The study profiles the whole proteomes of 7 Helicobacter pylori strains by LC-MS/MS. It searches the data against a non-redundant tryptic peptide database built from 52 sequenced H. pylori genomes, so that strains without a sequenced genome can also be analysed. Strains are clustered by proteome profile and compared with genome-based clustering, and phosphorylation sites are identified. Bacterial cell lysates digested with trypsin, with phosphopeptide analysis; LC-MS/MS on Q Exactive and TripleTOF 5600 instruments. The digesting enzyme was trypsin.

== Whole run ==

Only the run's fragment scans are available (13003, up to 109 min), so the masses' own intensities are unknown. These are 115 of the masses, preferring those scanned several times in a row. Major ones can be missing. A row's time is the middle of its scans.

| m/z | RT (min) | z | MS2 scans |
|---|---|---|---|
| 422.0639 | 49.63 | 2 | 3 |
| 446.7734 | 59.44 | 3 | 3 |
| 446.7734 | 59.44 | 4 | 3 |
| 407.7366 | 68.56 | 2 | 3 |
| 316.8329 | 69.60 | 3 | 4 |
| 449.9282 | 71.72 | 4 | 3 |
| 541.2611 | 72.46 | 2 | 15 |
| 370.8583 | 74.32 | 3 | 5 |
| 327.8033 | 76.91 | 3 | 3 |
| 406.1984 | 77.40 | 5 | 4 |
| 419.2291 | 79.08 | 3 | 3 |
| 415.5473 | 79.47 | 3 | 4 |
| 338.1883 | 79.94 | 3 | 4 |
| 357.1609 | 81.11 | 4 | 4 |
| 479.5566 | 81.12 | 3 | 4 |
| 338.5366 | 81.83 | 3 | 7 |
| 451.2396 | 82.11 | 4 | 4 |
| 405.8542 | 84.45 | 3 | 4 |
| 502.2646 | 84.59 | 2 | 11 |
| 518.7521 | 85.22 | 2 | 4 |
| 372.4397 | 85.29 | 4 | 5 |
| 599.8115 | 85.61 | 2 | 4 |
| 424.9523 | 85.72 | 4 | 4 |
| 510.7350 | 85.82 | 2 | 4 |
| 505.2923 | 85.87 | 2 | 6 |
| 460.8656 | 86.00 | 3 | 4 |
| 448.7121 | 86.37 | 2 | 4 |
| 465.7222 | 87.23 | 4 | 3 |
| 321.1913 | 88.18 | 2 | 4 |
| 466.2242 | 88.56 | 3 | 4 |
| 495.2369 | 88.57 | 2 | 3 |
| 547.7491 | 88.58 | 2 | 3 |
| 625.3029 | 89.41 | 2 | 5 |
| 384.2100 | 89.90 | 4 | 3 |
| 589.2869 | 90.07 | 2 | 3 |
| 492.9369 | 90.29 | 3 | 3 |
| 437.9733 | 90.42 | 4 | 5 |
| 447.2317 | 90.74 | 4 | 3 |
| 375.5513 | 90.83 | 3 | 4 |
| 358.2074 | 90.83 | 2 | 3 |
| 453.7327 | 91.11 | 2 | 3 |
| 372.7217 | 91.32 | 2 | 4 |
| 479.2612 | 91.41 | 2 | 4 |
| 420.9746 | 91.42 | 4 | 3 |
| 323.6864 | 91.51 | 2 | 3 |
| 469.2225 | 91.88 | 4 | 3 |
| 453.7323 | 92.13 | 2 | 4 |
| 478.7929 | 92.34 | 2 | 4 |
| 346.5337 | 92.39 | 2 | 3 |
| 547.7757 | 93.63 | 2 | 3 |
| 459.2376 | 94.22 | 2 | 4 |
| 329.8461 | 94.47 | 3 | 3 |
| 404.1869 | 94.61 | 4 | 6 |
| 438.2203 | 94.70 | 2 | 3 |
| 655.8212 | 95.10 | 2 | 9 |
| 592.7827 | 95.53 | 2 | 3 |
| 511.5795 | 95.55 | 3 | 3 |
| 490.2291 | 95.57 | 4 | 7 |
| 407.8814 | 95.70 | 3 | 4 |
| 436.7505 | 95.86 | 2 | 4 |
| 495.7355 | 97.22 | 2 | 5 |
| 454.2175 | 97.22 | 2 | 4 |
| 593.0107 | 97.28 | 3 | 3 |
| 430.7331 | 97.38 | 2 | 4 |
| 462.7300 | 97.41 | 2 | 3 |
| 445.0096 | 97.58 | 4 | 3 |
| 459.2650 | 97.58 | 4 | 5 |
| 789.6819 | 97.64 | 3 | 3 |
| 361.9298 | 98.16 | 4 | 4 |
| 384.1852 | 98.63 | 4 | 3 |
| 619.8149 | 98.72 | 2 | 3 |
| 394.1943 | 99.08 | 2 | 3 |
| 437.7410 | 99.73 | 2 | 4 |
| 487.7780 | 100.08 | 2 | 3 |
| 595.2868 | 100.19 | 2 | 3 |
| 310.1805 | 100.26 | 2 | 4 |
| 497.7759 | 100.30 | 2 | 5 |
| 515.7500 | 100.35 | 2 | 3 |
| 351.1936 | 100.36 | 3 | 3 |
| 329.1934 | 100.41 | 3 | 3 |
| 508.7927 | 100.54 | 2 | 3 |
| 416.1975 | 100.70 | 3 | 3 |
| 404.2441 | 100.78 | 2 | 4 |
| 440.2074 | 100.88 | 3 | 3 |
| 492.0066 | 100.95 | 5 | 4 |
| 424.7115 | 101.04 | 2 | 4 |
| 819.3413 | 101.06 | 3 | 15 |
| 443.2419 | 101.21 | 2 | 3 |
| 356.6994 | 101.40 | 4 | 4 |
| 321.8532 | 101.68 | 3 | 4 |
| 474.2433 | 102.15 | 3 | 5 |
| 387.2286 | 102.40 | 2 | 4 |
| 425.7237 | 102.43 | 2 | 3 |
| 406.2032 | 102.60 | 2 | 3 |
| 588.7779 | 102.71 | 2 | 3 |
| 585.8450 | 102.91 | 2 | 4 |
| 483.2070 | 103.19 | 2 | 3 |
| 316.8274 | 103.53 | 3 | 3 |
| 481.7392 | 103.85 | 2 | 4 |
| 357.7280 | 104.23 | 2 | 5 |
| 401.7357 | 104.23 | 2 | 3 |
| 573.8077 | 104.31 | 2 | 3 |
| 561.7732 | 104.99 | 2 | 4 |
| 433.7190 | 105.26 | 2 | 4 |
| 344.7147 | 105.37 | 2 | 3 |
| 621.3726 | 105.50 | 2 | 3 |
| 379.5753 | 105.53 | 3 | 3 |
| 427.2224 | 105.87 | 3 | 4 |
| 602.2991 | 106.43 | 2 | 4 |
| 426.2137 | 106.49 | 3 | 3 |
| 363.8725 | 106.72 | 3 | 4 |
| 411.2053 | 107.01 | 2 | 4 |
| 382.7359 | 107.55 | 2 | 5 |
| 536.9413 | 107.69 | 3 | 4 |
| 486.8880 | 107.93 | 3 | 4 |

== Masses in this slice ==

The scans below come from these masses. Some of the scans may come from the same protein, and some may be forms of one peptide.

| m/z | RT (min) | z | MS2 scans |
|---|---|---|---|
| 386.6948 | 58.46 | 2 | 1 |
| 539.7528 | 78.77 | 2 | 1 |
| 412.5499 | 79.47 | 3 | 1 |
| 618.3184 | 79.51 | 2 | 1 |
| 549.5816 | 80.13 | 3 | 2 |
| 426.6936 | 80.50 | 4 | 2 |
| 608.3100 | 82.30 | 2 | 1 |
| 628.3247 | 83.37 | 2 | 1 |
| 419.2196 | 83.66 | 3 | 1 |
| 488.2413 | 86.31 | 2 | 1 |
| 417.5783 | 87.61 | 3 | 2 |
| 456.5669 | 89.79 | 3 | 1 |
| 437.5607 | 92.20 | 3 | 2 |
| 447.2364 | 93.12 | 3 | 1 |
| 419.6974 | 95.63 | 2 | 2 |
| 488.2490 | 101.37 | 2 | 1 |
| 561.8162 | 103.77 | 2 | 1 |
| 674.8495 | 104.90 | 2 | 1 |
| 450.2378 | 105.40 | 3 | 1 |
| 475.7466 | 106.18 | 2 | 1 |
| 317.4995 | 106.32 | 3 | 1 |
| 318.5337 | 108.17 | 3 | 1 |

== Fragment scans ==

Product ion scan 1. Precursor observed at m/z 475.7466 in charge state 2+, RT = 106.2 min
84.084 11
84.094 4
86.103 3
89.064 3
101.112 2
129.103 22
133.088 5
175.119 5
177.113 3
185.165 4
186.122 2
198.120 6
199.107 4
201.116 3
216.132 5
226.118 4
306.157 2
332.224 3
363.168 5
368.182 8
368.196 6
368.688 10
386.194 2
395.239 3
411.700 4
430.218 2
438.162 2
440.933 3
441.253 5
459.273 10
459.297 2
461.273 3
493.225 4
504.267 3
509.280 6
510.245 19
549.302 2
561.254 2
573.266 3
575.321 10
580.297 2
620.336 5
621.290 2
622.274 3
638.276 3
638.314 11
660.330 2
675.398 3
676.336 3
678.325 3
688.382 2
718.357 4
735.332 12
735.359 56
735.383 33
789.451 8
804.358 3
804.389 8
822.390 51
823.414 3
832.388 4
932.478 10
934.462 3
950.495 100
Best candidate: KSPQFGMR [99%]
Protein: Uncharacterized protein (BIZ48_00040, A0A086RS75)
Annotation:
175.119	y1+
199.107	b2-NH3+
216.132	b2+
306.157	y2+
368.182	y6++
411.700	y7++
441.253	b4+
493.225	y4-NH3+
510.245	y4+
621.290	y5-NH3+
638.314	y5+
735.359	y6+
804.389	y7-H2O+
822.390	y7+

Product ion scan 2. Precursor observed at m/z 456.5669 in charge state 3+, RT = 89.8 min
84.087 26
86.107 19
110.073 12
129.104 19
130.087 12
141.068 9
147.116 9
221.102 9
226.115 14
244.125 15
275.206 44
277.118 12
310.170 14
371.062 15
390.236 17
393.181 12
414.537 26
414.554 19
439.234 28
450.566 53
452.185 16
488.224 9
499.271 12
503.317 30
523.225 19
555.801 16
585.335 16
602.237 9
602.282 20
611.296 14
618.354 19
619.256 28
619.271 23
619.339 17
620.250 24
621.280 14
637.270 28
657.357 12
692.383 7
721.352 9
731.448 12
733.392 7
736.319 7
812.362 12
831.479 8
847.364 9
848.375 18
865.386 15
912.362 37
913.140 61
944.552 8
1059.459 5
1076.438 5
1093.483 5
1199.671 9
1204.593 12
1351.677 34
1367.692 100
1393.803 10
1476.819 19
Best candidate: EQH[Carbamidomethyl]ANLDLDKK [65%] or [Carbamidomethyl]-EQHANLDLDKK [10%]
Localization is not certain.
Protein: a variant or close relative of Large ribosomal subunit protein bL9 (rplI, A0AB37UXW9), if the peptide is right
Annotation, taking the likeliest candidate:
110.073	imm. H
130.087	y1-NH3+
275.206	y2+
390.236	y3+
450.566	p-H2O+++
452.185	b3+
503.317	y4+
523.225	b4+
555.801	y9++
602.282	b10-H2O++
611.296	b10++
618.354	y5+
619.256	b5-H2O+
620.250	b5-NH3+
637.270	b5+
847.364	b7-H2O+
865.386	b7+
1093.483	b9+
1367.692	p+

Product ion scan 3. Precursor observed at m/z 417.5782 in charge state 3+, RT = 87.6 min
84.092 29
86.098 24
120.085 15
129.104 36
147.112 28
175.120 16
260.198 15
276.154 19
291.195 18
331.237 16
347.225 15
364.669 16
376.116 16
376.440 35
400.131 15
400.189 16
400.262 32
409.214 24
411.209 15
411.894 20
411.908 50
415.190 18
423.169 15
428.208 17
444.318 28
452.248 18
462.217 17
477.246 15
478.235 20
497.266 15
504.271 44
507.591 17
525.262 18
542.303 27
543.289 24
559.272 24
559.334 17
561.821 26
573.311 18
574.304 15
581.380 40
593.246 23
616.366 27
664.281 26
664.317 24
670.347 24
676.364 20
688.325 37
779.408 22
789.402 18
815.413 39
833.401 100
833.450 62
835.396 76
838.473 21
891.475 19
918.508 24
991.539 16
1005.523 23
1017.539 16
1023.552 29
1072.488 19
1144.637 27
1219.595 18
Best candidate: KVANEQHIALK [99%]
Protein: Aminodeoxyfutalosine nucleosidase (BB432_01310, A0AAX0RL35)
Annotation:
86.098	imm. L/I
129.104	y1-H2O+
147.112	y1+
260.198	y2+
291.195	y5++
331.237	y3+
411.908	p-NH3+++
444.318	y4+
525.262	b5-NH3+
542.303	b5+
561.821	y10++
581.380	y5+
670.347	b6+
789.402	b7-H2O+
838.473	y7+
991.539	b9+
1023.552	y9+

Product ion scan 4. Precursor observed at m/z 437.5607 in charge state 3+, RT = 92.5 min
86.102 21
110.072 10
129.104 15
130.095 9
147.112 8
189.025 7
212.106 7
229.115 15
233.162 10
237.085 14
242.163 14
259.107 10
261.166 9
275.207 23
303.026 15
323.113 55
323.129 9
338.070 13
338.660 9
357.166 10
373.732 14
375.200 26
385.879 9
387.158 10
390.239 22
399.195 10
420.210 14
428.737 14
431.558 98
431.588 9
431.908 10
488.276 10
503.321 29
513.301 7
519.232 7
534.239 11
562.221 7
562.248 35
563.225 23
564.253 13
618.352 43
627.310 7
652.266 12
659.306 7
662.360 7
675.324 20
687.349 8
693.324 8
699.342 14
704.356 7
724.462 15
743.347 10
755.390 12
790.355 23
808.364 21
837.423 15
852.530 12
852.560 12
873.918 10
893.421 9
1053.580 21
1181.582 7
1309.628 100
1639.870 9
Best candidate: EQHANLDLDKK [99%]
Protein: a variant or close relative of Large ribosomal subunit protein bL9 (rplI, A0AB37UXW9)
Annotation:
110.072	imm. H
129.104	y1-H2O+
147.112	y1+
275.207	y2+
338.660	b6-NH3++
390.239	y3+
431.558	p-H2O+++
503.321	y4+
562.248	b5-H2O+
563.225	b5-NH3+
618.352	y5+
675.324	b6-H2O+
693.324	b6+
790.355	b7-H2O+
808.364	b7+
1053.580	y9+

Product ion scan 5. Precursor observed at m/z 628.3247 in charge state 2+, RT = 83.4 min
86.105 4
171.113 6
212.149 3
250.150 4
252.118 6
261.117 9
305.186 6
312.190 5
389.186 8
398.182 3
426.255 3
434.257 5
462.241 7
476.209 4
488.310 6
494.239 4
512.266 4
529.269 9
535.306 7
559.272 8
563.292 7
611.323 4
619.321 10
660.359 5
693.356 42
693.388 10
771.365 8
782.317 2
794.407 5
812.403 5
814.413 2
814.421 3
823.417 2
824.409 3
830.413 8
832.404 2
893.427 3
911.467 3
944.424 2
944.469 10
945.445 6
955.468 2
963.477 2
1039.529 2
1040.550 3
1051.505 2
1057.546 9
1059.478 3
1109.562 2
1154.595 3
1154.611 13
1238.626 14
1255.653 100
Best candidate: TPINHPYQSAK [99%]
Protein: Phenylalanine--tRNA ligase beta subunit (pheT, P56145)
Annotation:
171.113	a2+
305.186	y3+
312.190	b3+
398.182	int(HPY)
529.269	y9++
563.292	b5+
619.321	p-H2O++
660.359	b6+
693.356	y6+
812.403	y7-H2O+
823.417	b7+
830.413	y7+
944.469	y8+
1039.529	y9-H2O+
1057.546	y9+
1154.595	y10+

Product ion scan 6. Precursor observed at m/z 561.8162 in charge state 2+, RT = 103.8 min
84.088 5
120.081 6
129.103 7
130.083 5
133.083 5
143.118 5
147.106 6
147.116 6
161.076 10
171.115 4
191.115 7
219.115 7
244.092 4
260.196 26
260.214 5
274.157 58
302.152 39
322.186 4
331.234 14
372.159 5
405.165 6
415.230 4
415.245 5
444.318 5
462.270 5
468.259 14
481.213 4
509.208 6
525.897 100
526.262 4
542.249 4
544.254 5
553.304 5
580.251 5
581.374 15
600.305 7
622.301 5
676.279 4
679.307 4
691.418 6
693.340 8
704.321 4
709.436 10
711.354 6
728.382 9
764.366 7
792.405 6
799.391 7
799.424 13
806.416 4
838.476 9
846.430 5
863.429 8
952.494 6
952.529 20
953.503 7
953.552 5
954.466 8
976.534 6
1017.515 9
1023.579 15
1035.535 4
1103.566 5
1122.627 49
Against scan 3, the neutral mass is about 128.09 Da lighter. The peaks in common include that scan's y2+, y3+, y4+, y5+ and y7+. Moved by the same mass: that scan's b6+ to 542.249 (b5+ here), b9+ to 863.429 (b8+ here).
Best candidate: VANEQHIALK [99%]
Protein: Aminodeoxyfutalosine nucleosidase (BB432_01310, A0AAX0RL35)
Annotation:
129.103	y1-H2O+
143.118	a2+
171.115	b2+
260.196	y2+
322.186	int(HIA)
331.234	y3+
444.318	y4+
468.259	y8-NH3++
509.208	int(NEQH)
542.249	b5+
553.304	p-NH3++
581.374	y5+
679.307	b6+
709.436	y6+
792.405	b7+
838.476	y7+
863.429	b8+
952.529	y8+
976.534	b9+
1122.627	p+

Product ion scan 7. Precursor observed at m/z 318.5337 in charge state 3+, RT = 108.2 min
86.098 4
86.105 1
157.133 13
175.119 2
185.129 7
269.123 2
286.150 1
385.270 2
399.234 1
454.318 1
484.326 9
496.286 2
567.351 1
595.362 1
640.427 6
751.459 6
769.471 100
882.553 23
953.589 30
Best candidate: AIERPLVR [99%]
Protein: Lon protease (lon, A0A6F8EKQ1)
Annotation:
86.098	imm. L/I
157.133	a2+
175.119	y1+
185.129	b2+
286.150	int(ER)
399.234	int(IER)
484.326	y4+
496.286	int(IERP)
640.427	y5+
751.459	y6-H2O+
769.471	y6+
882.553	y7+
953.589	p+

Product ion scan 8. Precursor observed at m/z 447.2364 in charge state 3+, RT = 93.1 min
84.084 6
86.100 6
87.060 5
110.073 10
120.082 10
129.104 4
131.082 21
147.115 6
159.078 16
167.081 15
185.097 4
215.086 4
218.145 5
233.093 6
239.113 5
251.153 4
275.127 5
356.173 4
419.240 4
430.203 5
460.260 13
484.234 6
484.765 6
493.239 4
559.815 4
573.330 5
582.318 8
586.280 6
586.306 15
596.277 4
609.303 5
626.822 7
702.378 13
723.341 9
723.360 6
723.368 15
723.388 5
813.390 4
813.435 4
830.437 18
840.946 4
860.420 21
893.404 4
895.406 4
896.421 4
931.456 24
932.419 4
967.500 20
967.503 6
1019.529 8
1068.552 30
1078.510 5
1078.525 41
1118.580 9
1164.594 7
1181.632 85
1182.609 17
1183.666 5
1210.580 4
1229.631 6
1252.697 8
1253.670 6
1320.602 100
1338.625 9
Best candidate: SALTHQEINQAK [99%]
Protein: Insulinase family protein (HG562_03620, A0AAE7TSN3)
Annotation:
110.073	imm. H
129.104	y1-H2O+
131.082	a2+
147.115	y1+
159.078	b2+
460.260	y4+
573.330	y5+
582.318	y10-H2O++
702.378	y6+
830.437	y7+
967.500	y8+
1068.552	y9+
1164.594	y10-NH3+
1181.632	y10+

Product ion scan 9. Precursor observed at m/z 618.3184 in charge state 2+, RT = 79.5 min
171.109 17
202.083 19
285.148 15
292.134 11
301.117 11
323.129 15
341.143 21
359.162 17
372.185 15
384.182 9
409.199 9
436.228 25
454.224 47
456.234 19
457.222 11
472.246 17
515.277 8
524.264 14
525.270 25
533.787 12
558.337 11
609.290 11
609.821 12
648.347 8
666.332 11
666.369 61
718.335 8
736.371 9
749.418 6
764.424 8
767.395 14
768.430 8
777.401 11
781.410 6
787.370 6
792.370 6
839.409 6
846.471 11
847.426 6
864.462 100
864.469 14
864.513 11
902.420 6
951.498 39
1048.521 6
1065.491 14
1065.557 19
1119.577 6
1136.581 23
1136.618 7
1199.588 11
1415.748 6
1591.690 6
Best candidate: VANSPTPIGHDK [90%]
Protein: DUF342 domain-containing protein (HPATCC43504_01073, A0AAD1DD25)
Annotation:
372.185	b4+
524.264	y10-H2O++
609.821	p-NH3++
648.347	y6-H2O+
666.369	y6+
767.395	y7+
847.426	y8-NH3+
864.462	y8+
951.498	y9+
1048.521	y10-NH3+
1065.557	y10+
1136.581	y11+

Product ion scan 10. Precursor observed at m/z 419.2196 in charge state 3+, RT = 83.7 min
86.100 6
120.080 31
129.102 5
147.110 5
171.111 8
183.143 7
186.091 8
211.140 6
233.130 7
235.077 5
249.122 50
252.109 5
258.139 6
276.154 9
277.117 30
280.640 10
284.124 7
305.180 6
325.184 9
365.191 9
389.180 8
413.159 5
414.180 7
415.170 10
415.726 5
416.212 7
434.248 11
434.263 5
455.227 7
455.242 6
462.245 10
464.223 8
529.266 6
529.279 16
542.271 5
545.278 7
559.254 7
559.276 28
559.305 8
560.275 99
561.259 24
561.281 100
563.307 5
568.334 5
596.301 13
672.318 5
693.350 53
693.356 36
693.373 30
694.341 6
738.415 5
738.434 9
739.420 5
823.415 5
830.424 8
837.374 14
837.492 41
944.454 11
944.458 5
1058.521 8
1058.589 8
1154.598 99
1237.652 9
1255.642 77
The same neutral mass as scan 5, in a different charge state and at about the same time. Recurring here: scan 5's b7+, y3+, y6+, y7+, y8+, y9++ and y10+.
Best candidate: TPINHPYQSAK [99%]
Protein: Phenylalanine--tRNA ligase beta subunit (pheT, P56145)
Annotation:
129.102	y1-H2O+
171.111	a2+
305.180	y3+
365.191	int(INH)
389.180	int(PYQ)
416.212	y4-NH3+
462.245	int(PINH)
464.223	y8-NH3++
529.279	y9++
545.278	b5-H2O+
596.301	y5+
693.356	y6+
823.415	b7+
830.424	y7+
944.458	y8+
1154.598	y10+
1255.642	p+

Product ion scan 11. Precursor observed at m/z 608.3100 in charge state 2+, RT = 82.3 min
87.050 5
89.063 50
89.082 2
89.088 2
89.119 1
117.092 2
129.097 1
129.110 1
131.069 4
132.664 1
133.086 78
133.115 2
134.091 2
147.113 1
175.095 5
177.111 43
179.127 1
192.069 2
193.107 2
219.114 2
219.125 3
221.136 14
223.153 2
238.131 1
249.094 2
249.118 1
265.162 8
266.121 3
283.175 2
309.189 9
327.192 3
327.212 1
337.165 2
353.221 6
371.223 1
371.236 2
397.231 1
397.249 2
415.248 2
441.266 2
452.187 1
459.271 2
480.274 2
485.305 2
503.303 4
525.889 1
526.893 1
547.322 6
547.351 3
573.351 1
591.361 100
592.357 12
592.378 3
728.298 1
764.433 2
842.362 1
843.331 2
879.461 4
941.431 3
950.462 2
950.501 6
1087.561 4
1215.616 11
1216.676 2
Best candidate: [Carbamidomethyl]-AHADFENVKK [40%]
Protein: a variant or close relative of Protein GrpE (grpE, A0AAE7DTC8), if the peptide is right
Annotation:
147.113	y1+
238.131	a2+
266.121	b2+
309.189	y5++
337.165	b3+
452.187	b4+
728.298	b6+
764.433	y6+
879.461	y7+
950.501	y8+
1087.561	y9+
1215.616	p+

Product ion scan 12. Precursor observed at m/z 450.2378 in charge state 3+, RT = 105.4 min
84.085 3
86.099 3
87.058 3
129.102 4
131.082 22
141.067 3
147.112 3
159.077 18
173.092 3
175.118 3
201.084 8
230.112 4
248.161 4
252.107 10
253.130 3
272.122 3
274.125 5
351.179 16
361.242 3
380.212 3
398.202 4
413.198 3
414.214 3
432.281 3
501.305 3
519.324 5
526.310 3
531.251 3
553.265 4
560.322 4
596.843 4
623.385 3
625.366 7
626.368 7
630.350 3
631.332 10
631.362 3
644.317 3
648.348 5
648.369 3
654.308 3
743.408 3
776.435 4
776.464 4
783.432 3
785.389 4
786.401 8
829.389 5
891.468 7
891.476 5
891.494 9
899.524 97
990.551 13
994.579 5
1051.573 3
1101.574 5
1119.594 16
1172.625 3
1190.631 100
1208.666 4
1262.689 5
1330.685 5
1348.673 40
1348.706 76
Best candidate: SAAEVDKESALTK [99%]
Protein: a variant or close relative of Protein GrpE (grpE, A0AAE7DTC8)
Annotation:
86.099	imm. L/I
129.102	y1-H2O+
131.082	a2+
141.067	b2-H2O+
147.112	y1+
159.077	b2+
230.112	b3+
248.161	y2+
351.179	b7++
361.242	y3+
380.212	y7-NH3++
432.281	y4+
501.305	y5-H2O+
519.324	y5+
630.350	y6-H2O+
631.332	y12++
648.348	y6+
776.464	y7+
891.476	y8+
990.551	y9+
1101.574	y10-H2O+
1119.594	y10+
1172.625	y11-H2O+
1190.631	y11+
1348.706	p+

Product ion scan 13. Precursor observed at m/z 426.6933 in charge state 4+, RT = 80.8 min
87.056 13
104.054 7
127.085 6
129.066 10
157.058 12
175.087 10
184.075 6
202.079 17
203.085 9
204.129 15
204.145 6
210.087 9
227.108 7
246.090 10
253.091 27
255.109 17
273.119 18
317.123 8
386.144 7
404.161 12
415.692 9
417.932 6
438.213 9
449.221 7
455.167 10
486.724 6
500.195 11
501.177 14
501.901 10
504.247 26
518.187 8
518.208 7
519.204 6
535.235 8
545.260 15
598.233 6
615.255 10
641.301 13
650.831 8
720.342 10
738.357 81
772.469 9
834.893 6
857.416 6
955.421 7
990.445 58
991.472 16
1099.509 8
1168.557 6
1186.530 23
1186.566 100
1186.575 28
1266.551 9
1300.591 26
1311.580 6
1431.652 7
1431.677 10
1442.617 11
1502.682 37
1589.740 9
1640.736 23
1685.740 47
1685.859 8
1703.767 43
Best candidate: [Carbamidomethyl]-GSAMNPVDHPHGGGEGK [70%]
Protein: Large ribosomal subunit protein uL2 (rplB, P56030), if the peptide is right
Annotation:
87.056	a1+
104.054	imm. M
184.075	b2-H2O+
202.079	b2+
203.085	int(AM)
246.090	int(MN)
255.109	b3-H2O+
273.119	b3+
386.144	b4-H2O+
404.161	b4+
438.213	y9++
486.724	y10-H2O++
500.195	b5-H2O+
501.177	b5-NH3+
504.247	y6+
518.208	b5+
545.260	y11++
598.233	b6-NH3+
615.255	b6+
641.301	y7+
720.342	y8-H2O+
738.357	y8+
857.416	y9-H2O+
990.445	y10+
1168.557	y12-H2O+
1186.566	y12+
1300.591	y13+
1431.652	y14+
1502.682	y15+
1589.740	y16+
1703.767	p+

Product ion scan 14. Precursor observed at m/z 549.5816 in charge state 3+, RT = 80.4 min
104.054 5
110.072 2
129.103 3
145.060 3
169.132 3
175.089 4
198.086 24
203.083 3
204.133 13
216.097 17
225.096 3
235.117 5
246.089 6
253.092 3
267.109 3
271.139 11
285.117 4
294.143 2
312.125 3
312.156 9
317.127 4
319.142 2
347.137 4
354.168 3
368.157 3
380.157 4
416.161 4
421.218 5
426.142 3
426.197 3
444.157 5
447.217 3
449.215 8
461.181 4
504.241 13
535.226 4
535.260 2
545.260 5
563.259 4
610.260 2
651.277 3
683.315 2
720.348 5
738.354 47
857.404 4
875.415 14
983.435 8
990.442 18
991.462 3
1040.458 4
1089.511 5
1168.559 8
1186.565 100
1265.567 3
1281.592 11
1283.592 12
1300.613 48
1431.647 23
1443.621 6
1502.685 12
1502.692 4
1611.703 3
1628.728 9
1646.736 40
Best candidate: GSAMNPVDHPHGGGEGK [99%]
Protein: Large ribosomal subunit protein uL2 (rplB, P56030)
Annotation:
104.054	imm. M
110.072	imm. H
129.103	y1-H2O+
145.060	b2+
198.086	b3-H2O+
204.133	y2+
216.097	b3+
246.089	int(MN)
253.092	int(DH)
312.156	int(PVD)
317.127	int(AMN)
319.142	a4+
347.137	b4+
426.197	int(NPVD)
444.157	b5-NH3+
447.217	y5+
449.215	int(PVDH)
461.181	b5+
504.241	y6+
535.226	int(PHGGGE)
545.260	y11++
563.259	b11-H2O++
720.348	y8-H2O+
738.354	y8+
857.404	y9-H2O+
875.415	y9+
990.442	y10+
1089.511	y11+
1168.559	y12-H2O+
1186.565	y12+
1283.592	y13-NH3+
1300.613	y13+
1431.647	y14+
1443.621	b15+
1502.685	y15+
1646.736	p+

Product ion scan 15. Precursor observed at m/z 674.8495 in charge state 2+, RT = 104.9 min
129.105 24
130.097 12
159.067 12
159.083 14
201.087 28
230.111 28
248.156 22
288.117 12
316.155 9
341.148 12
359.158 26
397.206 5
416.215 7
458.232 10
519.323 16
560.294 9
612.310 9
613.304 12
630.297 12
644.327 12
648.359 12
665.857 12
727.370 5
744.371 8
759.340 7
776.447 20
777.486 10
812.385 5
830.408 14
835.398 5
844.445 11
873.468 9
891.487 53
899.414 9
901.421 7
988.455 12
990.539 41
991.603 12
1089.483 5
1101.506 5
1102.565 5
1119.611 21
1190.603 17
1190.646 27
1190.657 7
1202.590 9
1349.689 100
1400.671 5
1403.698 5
Same neutral mass as scan 12, in a different charge state and at about the same time. Shared peaks include scan 12's y2+, y5+, y6+, y7+, y8+, y9+, y10+ and y11+.
Best candidate: SAAEVDKESALTK [99%]
Protein: a variant or close relative of Protein GrpE (grpE, A0AAE7DTC8)
Annotation:
201.087	int(AE)
230.111	b3+
248.156	y2+
288.117	int(ESA)
341.148	b4-H2O+
359.158	b4+
416.215	int(KESA)
458.232	b5+
519.323	y5+
560.294	y10++
648.359	y6+
665.857	p-H2O++
776.447	y7+
812.385	b8-H2O+
873.468	y8-H2O+
891.487	y8+
899.414	b9-H2O+
988.455	b10+
990.539	y9+
1102.565	y10-NH3+
1119.611	y10+
1190.646	y11+
1202.590	b12+

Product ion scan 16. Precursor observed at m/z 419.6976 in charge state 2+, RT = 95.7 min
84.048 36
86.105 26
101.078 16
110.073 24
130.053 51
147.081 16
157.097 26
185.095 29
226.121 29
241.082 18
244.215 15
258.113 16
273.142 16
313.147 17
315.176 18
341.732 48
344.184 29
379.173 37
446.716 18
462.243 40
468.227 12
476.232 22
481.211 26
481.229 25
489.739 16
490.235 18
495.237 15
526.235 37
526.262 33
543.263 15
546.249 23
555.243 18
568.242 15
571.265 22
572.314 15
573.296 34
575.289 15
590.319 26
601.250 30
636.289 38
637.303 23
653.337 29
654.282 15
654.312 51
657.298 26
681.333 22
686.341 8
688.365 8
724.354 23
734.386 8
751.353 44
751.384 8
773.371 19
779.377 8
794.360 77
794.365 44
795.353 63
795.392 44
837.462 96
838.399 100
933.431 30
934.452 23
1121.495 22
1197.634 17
Best candidate: SPQFGM[Oxidation]R [90%]
Protein: Uncharacterized protein (BIZ48_00040, A0A086RS75)
Annotation:
157.097	a2+
185.095	b2+
313.147	b3+
315.176	y3-CH4SO+
379.173	y3+
462.243	y4-CH4SO+
526.235	y4+
654.312	y5+
751.353	y6+

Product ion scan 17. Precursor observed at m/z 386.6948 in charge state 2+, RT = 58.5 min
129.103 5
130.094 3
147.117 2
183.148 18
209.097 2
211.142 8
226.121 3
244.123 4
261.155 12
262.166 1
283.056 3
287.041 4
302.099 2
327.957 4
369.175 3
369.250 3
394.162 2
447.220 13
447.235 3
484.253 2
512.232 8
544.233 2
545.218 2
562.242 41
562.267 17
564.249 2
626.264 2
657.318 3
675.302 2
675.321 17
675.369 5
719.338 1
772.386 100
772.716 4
Best candidate: PIDGENK [98%]
Protein: a variant or close relative of Lon protease (lon, A0A6F8EKQ1)
Annotation:
129.103	y1-H2O+
183.148	a2+
211.142	b2+
244.123	y2-NH3+
261.155	y2+
447.220	y4+
512.232	b5+
544.233	y5-H2O+
545.218	y5-NH3+
562.242	y5+
626.264	b6+
657.318	y6-H2O+
675.321	y6+

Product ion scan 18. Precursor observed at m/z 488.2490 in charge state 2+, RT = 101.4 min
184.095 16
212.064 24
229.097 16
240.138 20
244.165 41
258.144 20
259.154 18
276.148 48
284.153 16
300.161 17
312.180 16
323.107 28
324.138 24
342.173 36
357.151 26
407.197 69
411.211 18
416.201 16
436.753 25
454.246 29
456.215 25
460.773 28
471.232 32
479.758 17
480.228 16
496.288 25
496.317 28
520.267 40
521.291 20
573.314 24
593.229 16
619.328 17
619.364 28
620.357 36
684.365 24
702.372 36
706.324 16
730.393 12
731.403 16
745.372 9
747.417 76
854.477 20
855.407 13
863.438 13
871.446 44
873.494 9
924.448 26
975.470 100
Best candidate: NNQVIMEK [80%]
Protein: a variant or close relative of DUF342 domain-containing protein (HPATCC43504_01073, A0AAD1DD25), if the peptide is right
Annotation:
212.064	b2-NH3+
229.097	b2+
258.144	y2-H2O+
357.151	b3+
407.197	y3+
456.215	b4+
730.393	y6-NH3+
747.417	y6+

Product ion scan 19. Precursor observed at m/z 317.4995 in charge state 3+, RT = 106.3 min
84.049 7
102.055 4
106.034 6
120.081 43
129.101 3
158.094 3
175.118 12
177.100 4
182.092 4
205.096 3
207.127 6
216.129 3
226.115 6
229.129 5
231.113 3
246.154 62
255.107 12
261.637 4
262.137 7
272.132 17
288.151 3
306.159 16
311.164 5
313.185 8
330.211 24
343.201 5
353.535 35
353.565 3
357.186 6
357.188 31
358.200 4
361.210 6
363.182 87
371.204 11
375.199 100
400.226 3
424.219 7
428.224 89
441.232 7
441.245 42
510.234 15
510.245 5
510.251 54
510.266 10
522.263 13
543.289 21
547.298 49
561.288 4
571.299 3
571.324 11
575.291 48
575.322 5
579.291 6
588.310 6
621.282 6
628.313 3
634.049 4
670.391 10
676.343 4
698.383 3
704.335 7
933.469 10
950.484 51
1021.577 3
Best candidate: DRVGFEAR with an M+1 precursor [90%]
Protein: Bifunctional DNA-directed RNA polymerase subunit beta-beta' (rpoBC, O25806)
Annotation:
102.055	imm. E
120.081	imm. F
158.094	y1-NH3+
175.118	y1+
177.100	b3-H2O++
205.096	int(GF)
229.129	y2-NH3+
246.154	y2+
255.107	b2-NH3+
261.637	y4++
262.137	y4++ isotope
272.132	b2+
288.151	b5++
311.164	p-H2O+++
357.188	y3-H2O+
371.204	b3+
375.199	y3+
400.226	a4+
428.224	b4+
522.263	y4+
547.298	a5+
561.288	y5-H2O+
575.291	b5+
579.291	y5+
676.343	a6+
704.335	b6+
Likely also present: KSPQFGMR (3+, m/z 317.50): y2+ 306.159, b3+ 313.185, y3+ 363.182, b4+ 441.245, y4+ 510.251, b5+ 588.310

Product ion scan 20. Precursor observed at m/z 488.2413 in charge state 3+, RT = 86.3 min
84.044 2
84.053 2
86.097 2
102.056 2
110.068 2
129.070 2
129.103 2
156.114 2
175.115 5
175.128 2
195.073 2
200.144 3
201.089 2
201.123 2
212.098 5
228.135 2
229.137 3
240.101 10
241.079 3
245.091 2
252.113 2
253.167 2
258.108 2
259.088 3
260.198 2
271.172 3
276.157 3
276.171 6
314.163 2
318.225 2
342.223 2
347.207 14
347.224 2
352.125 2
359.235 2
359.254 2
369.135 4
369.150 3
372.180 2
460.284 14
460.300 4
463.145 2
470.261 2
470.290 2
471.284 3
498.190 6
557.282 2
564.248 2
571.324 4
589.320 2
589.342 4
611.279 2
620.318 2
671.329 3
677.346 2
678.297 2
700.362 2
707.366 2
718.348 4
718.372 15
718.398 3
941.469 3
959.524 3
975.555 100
Best candidate: TEEKEQEELATR [75%]
Protein: DUF262 domain-containing protein (HGK51_07450, A0ABD7CDZ7), if the peptide is right
Annotation:
84.044	imm. E-H2O
86.097	imm. L/I
102.056	imm. E
276.171	y2+
347.207	y3+
460.284	y4+
571.324	y5-H2O+
589.320	y5+
700.362	y6-H2O+
718.372	y6+

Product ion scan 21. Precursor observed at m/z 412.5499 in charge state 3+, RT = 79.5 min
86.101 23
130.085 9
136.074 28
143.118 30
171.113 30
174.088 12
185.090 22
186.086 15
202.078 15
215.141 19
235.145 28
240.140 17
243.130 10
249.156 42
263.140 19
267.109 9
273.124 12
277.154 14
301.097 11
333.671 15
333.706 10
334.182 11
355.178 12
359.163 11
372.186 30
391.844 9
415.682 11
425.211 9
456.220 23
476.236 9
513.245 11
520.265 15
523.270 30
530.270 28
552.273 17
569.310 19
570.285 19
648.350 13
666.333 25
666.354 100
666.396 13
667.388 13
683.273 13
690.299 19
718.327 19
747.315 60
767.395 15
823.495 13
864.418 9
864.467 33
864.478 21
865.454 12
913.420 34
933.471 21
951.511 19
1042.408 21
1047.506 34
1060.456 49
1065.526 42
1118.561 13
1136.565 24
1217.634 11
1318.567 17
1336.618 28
Same neutral mass as scan 9, in a different charge state and at about the same time. Recurring here: that scan's b4+, y6+, y7+, y8+ and y11+.
Best candidate: VANSPTPIGHDK [99%]
Protein: DUF342 domain-containing protein (HPATCC43504_01073, A0AAD1DD25)
Annotation:
130.085	y1-NH3+
143.118	a2+
171.113	b2+
372.186	b4+
456.220	y4+
552.273	b6-H2O+
569.310	y5+
570.285	b6+
648.350	y6-H2O+
666.354	y6+
767.395	y7+
864.467	y8+
933.471	y9-H2O+
1047.506	y10-H2O+
1065.526	y10+
1118.561	y11-H2O+
1136.565	y11+

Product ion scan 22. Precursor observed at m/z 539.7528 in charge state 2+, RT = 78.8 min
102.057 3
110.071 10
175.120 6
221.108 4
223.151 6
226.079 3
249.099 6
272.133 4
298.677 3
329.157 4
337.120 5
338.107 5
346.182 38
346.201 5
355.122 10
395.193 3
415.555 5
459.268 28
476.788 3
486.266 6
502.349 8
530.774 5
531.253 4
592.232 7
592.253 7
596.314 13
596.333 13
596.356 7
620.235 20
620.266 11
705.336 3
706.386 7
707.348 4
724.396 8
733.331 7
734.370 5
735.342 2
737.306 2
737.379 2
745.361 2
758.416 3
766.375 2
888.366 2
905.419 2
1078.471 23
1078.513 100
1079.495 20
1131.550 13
Best candidate: [Gln->pyro-Glu]-QNEQHIGNR [99%]
Protein: Protein RecA (recA, P42445)
Annotation:
110.071	imm. H
175.120	y1+
226.079	b2+
272.133	y2-NH3+
329.157	y3-NH3+
337.120	b3-H2O+
346.182	y3+
355.122	b3+
459.268	y4+
596.333	y5+
620.235	b5+
705.336	a6+
707.348	y6-NH3+
724.396	y6+
733.331	b6+

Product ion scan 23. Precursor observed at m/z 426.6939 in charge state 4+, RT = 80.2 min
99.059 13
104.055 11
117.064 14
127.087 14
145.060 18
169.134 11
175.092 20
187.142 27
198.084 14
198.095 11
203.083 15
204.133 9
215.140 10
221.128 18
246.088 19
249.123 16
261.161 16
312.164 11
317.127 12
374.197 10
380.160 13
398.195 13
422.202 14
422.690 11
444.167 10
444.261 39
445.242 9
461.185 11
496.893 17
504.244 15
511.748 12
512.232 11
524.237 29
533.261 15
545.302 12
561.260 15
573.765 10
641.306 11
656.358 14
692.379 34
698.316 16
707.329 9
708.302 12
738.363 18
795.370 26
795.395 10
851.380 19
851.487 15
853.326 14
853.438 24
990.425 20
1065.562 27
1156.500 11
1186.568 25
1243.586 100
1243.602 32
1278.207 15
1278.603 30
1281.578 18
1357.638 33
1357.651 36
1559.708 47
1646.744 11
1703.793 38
Against scan 14, this peptide measures about 57.02 Da heavier. Shared peaks include scan 14's b2+ and b5+. Moved by the same mass, divided by the ion's charge: that scan's y5+ to 504.244, y6+ to 561.260, y8+ to 795.370, y11++ to 573.765, y12+ to 1243.586.
Best candidate: GSAMNPVDHPHGGGEGK[Carbamidomethyl] [70%]
Protein: Large ribosomal subunit protein uL2 (rplB, P56030), if the peptide is right
Annotation:
104.055	imm. M
117.064	a2+
145.060	b2+
198.084	b3-H2O+
204.133	y1+
317.127	int(AMN)
398.195	y8++
461.185	b5+
496.893	y14+++
504.244	y5+
524.237	y10++
561.260	y6+
573.765	y11++
698.316	y7+
795.370	y8+
1243.586	y12+
1357.638	y13+
1559.708	y15+
1646.744	y16+

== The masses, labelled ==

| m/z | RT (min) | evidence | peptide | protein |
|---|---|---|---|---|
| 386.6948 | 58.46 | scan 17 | PIDGENK | a variant or close relative of lon |
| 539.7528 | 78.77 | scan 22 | [Gln->pyro-Glu]-QNEQHIGNR | recA |
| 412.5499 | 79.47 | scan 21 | VANSPTPIGHDK | DUF342 domain-containing protein (A0AAD1DD25) |
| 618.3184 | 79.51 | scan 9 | VANSPTPIGHDK | DUF342 domain-containing protein (A0AAD1DD25) |
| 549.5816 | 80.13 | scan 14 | GSAMNPVDHPHGGGEGK | rplB |
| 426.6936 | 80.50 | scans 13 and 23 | GSAMNPVDHPHGGGEGK[Carbamidomethyl] (uncertain) | rplB, if the peptide is right |
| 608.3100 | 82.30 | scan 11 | [Carbamidomethyl]-AHADFENVKK (only a guess) | a variant or close relative of grpE, if the peptide is right |
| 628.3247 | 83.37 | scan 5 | TPINHPYQSAK | pheT |
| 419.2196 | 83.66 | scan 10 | TPINHPYQSAK | pheT |
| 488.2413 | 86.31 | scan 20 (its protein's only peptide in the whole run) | TEEKEQEELATR (uncertain) | DUF262 domain-containing protein (A0ABD7CDZ7), if the peptide is right (rests on one peptide) |
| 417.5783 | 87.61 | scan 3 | KVANEQHIALK | Aminodeoxyfutalosine nucleosidase (A0AAX0RL35) |
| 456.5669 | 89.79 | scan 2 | EQH[Carbamidomethyl]ANLDLDKK (uncertain) | a variant or close relative of rplI, if the peptide is right |
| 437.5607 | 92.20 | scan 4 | EQHANLDLDKK | a variant or close relative of rplI |
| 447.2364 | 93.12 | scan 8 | SALTHQEINQAK | Insulinase family protein (A0AAE7TSN3) |
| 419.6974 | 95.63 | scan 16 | SPQFGM[Oxidation]R | Uncharacterized protein (A0A086RS75) |
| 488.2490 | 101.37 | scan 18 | NNQVIMEK (uncertain) | a variant or close relative of DUF342 domain-containing protein (A0AAD1DD25), if the peptide is right |
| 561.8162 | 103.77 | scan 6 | VANEQHIALK | Aminodeoxyfutalosine nucleosidase (A0AAX0RL35) |
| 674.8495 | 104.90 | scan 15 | SAAEVDKESALTK | a variant or close relative of grpE |
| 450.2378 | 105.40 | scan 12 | SAAEVDKESALTK | a variant or close relative of grpE |
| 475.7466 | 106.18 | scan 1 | KSPQFGMR | Uncharacterized protein (A0A086RS75) |
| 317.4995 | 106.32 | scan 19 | DRVGFEAR with an M+1 precursor | rpoBC |
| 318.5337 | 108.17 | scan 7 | AIERPLVR | lon |

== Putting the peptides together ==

- Scans 1 and 16: 2 peptides of Uncharacterized protein (BIZ48_00040, A0A086RS75). These scans cover residues 125-132 of its 286 residues.
- Scans 3 and 6: 2 peptides of Aminodeoxyfutalosine nucleosidase (BB432_01310, A0AAX0RL35). These scans cover residues 134-144 of its 231 residues.
- Scans 7 and 17: 2 peptides of Lon protease (lon, A0A6F8EKQ1) or of its close relatives.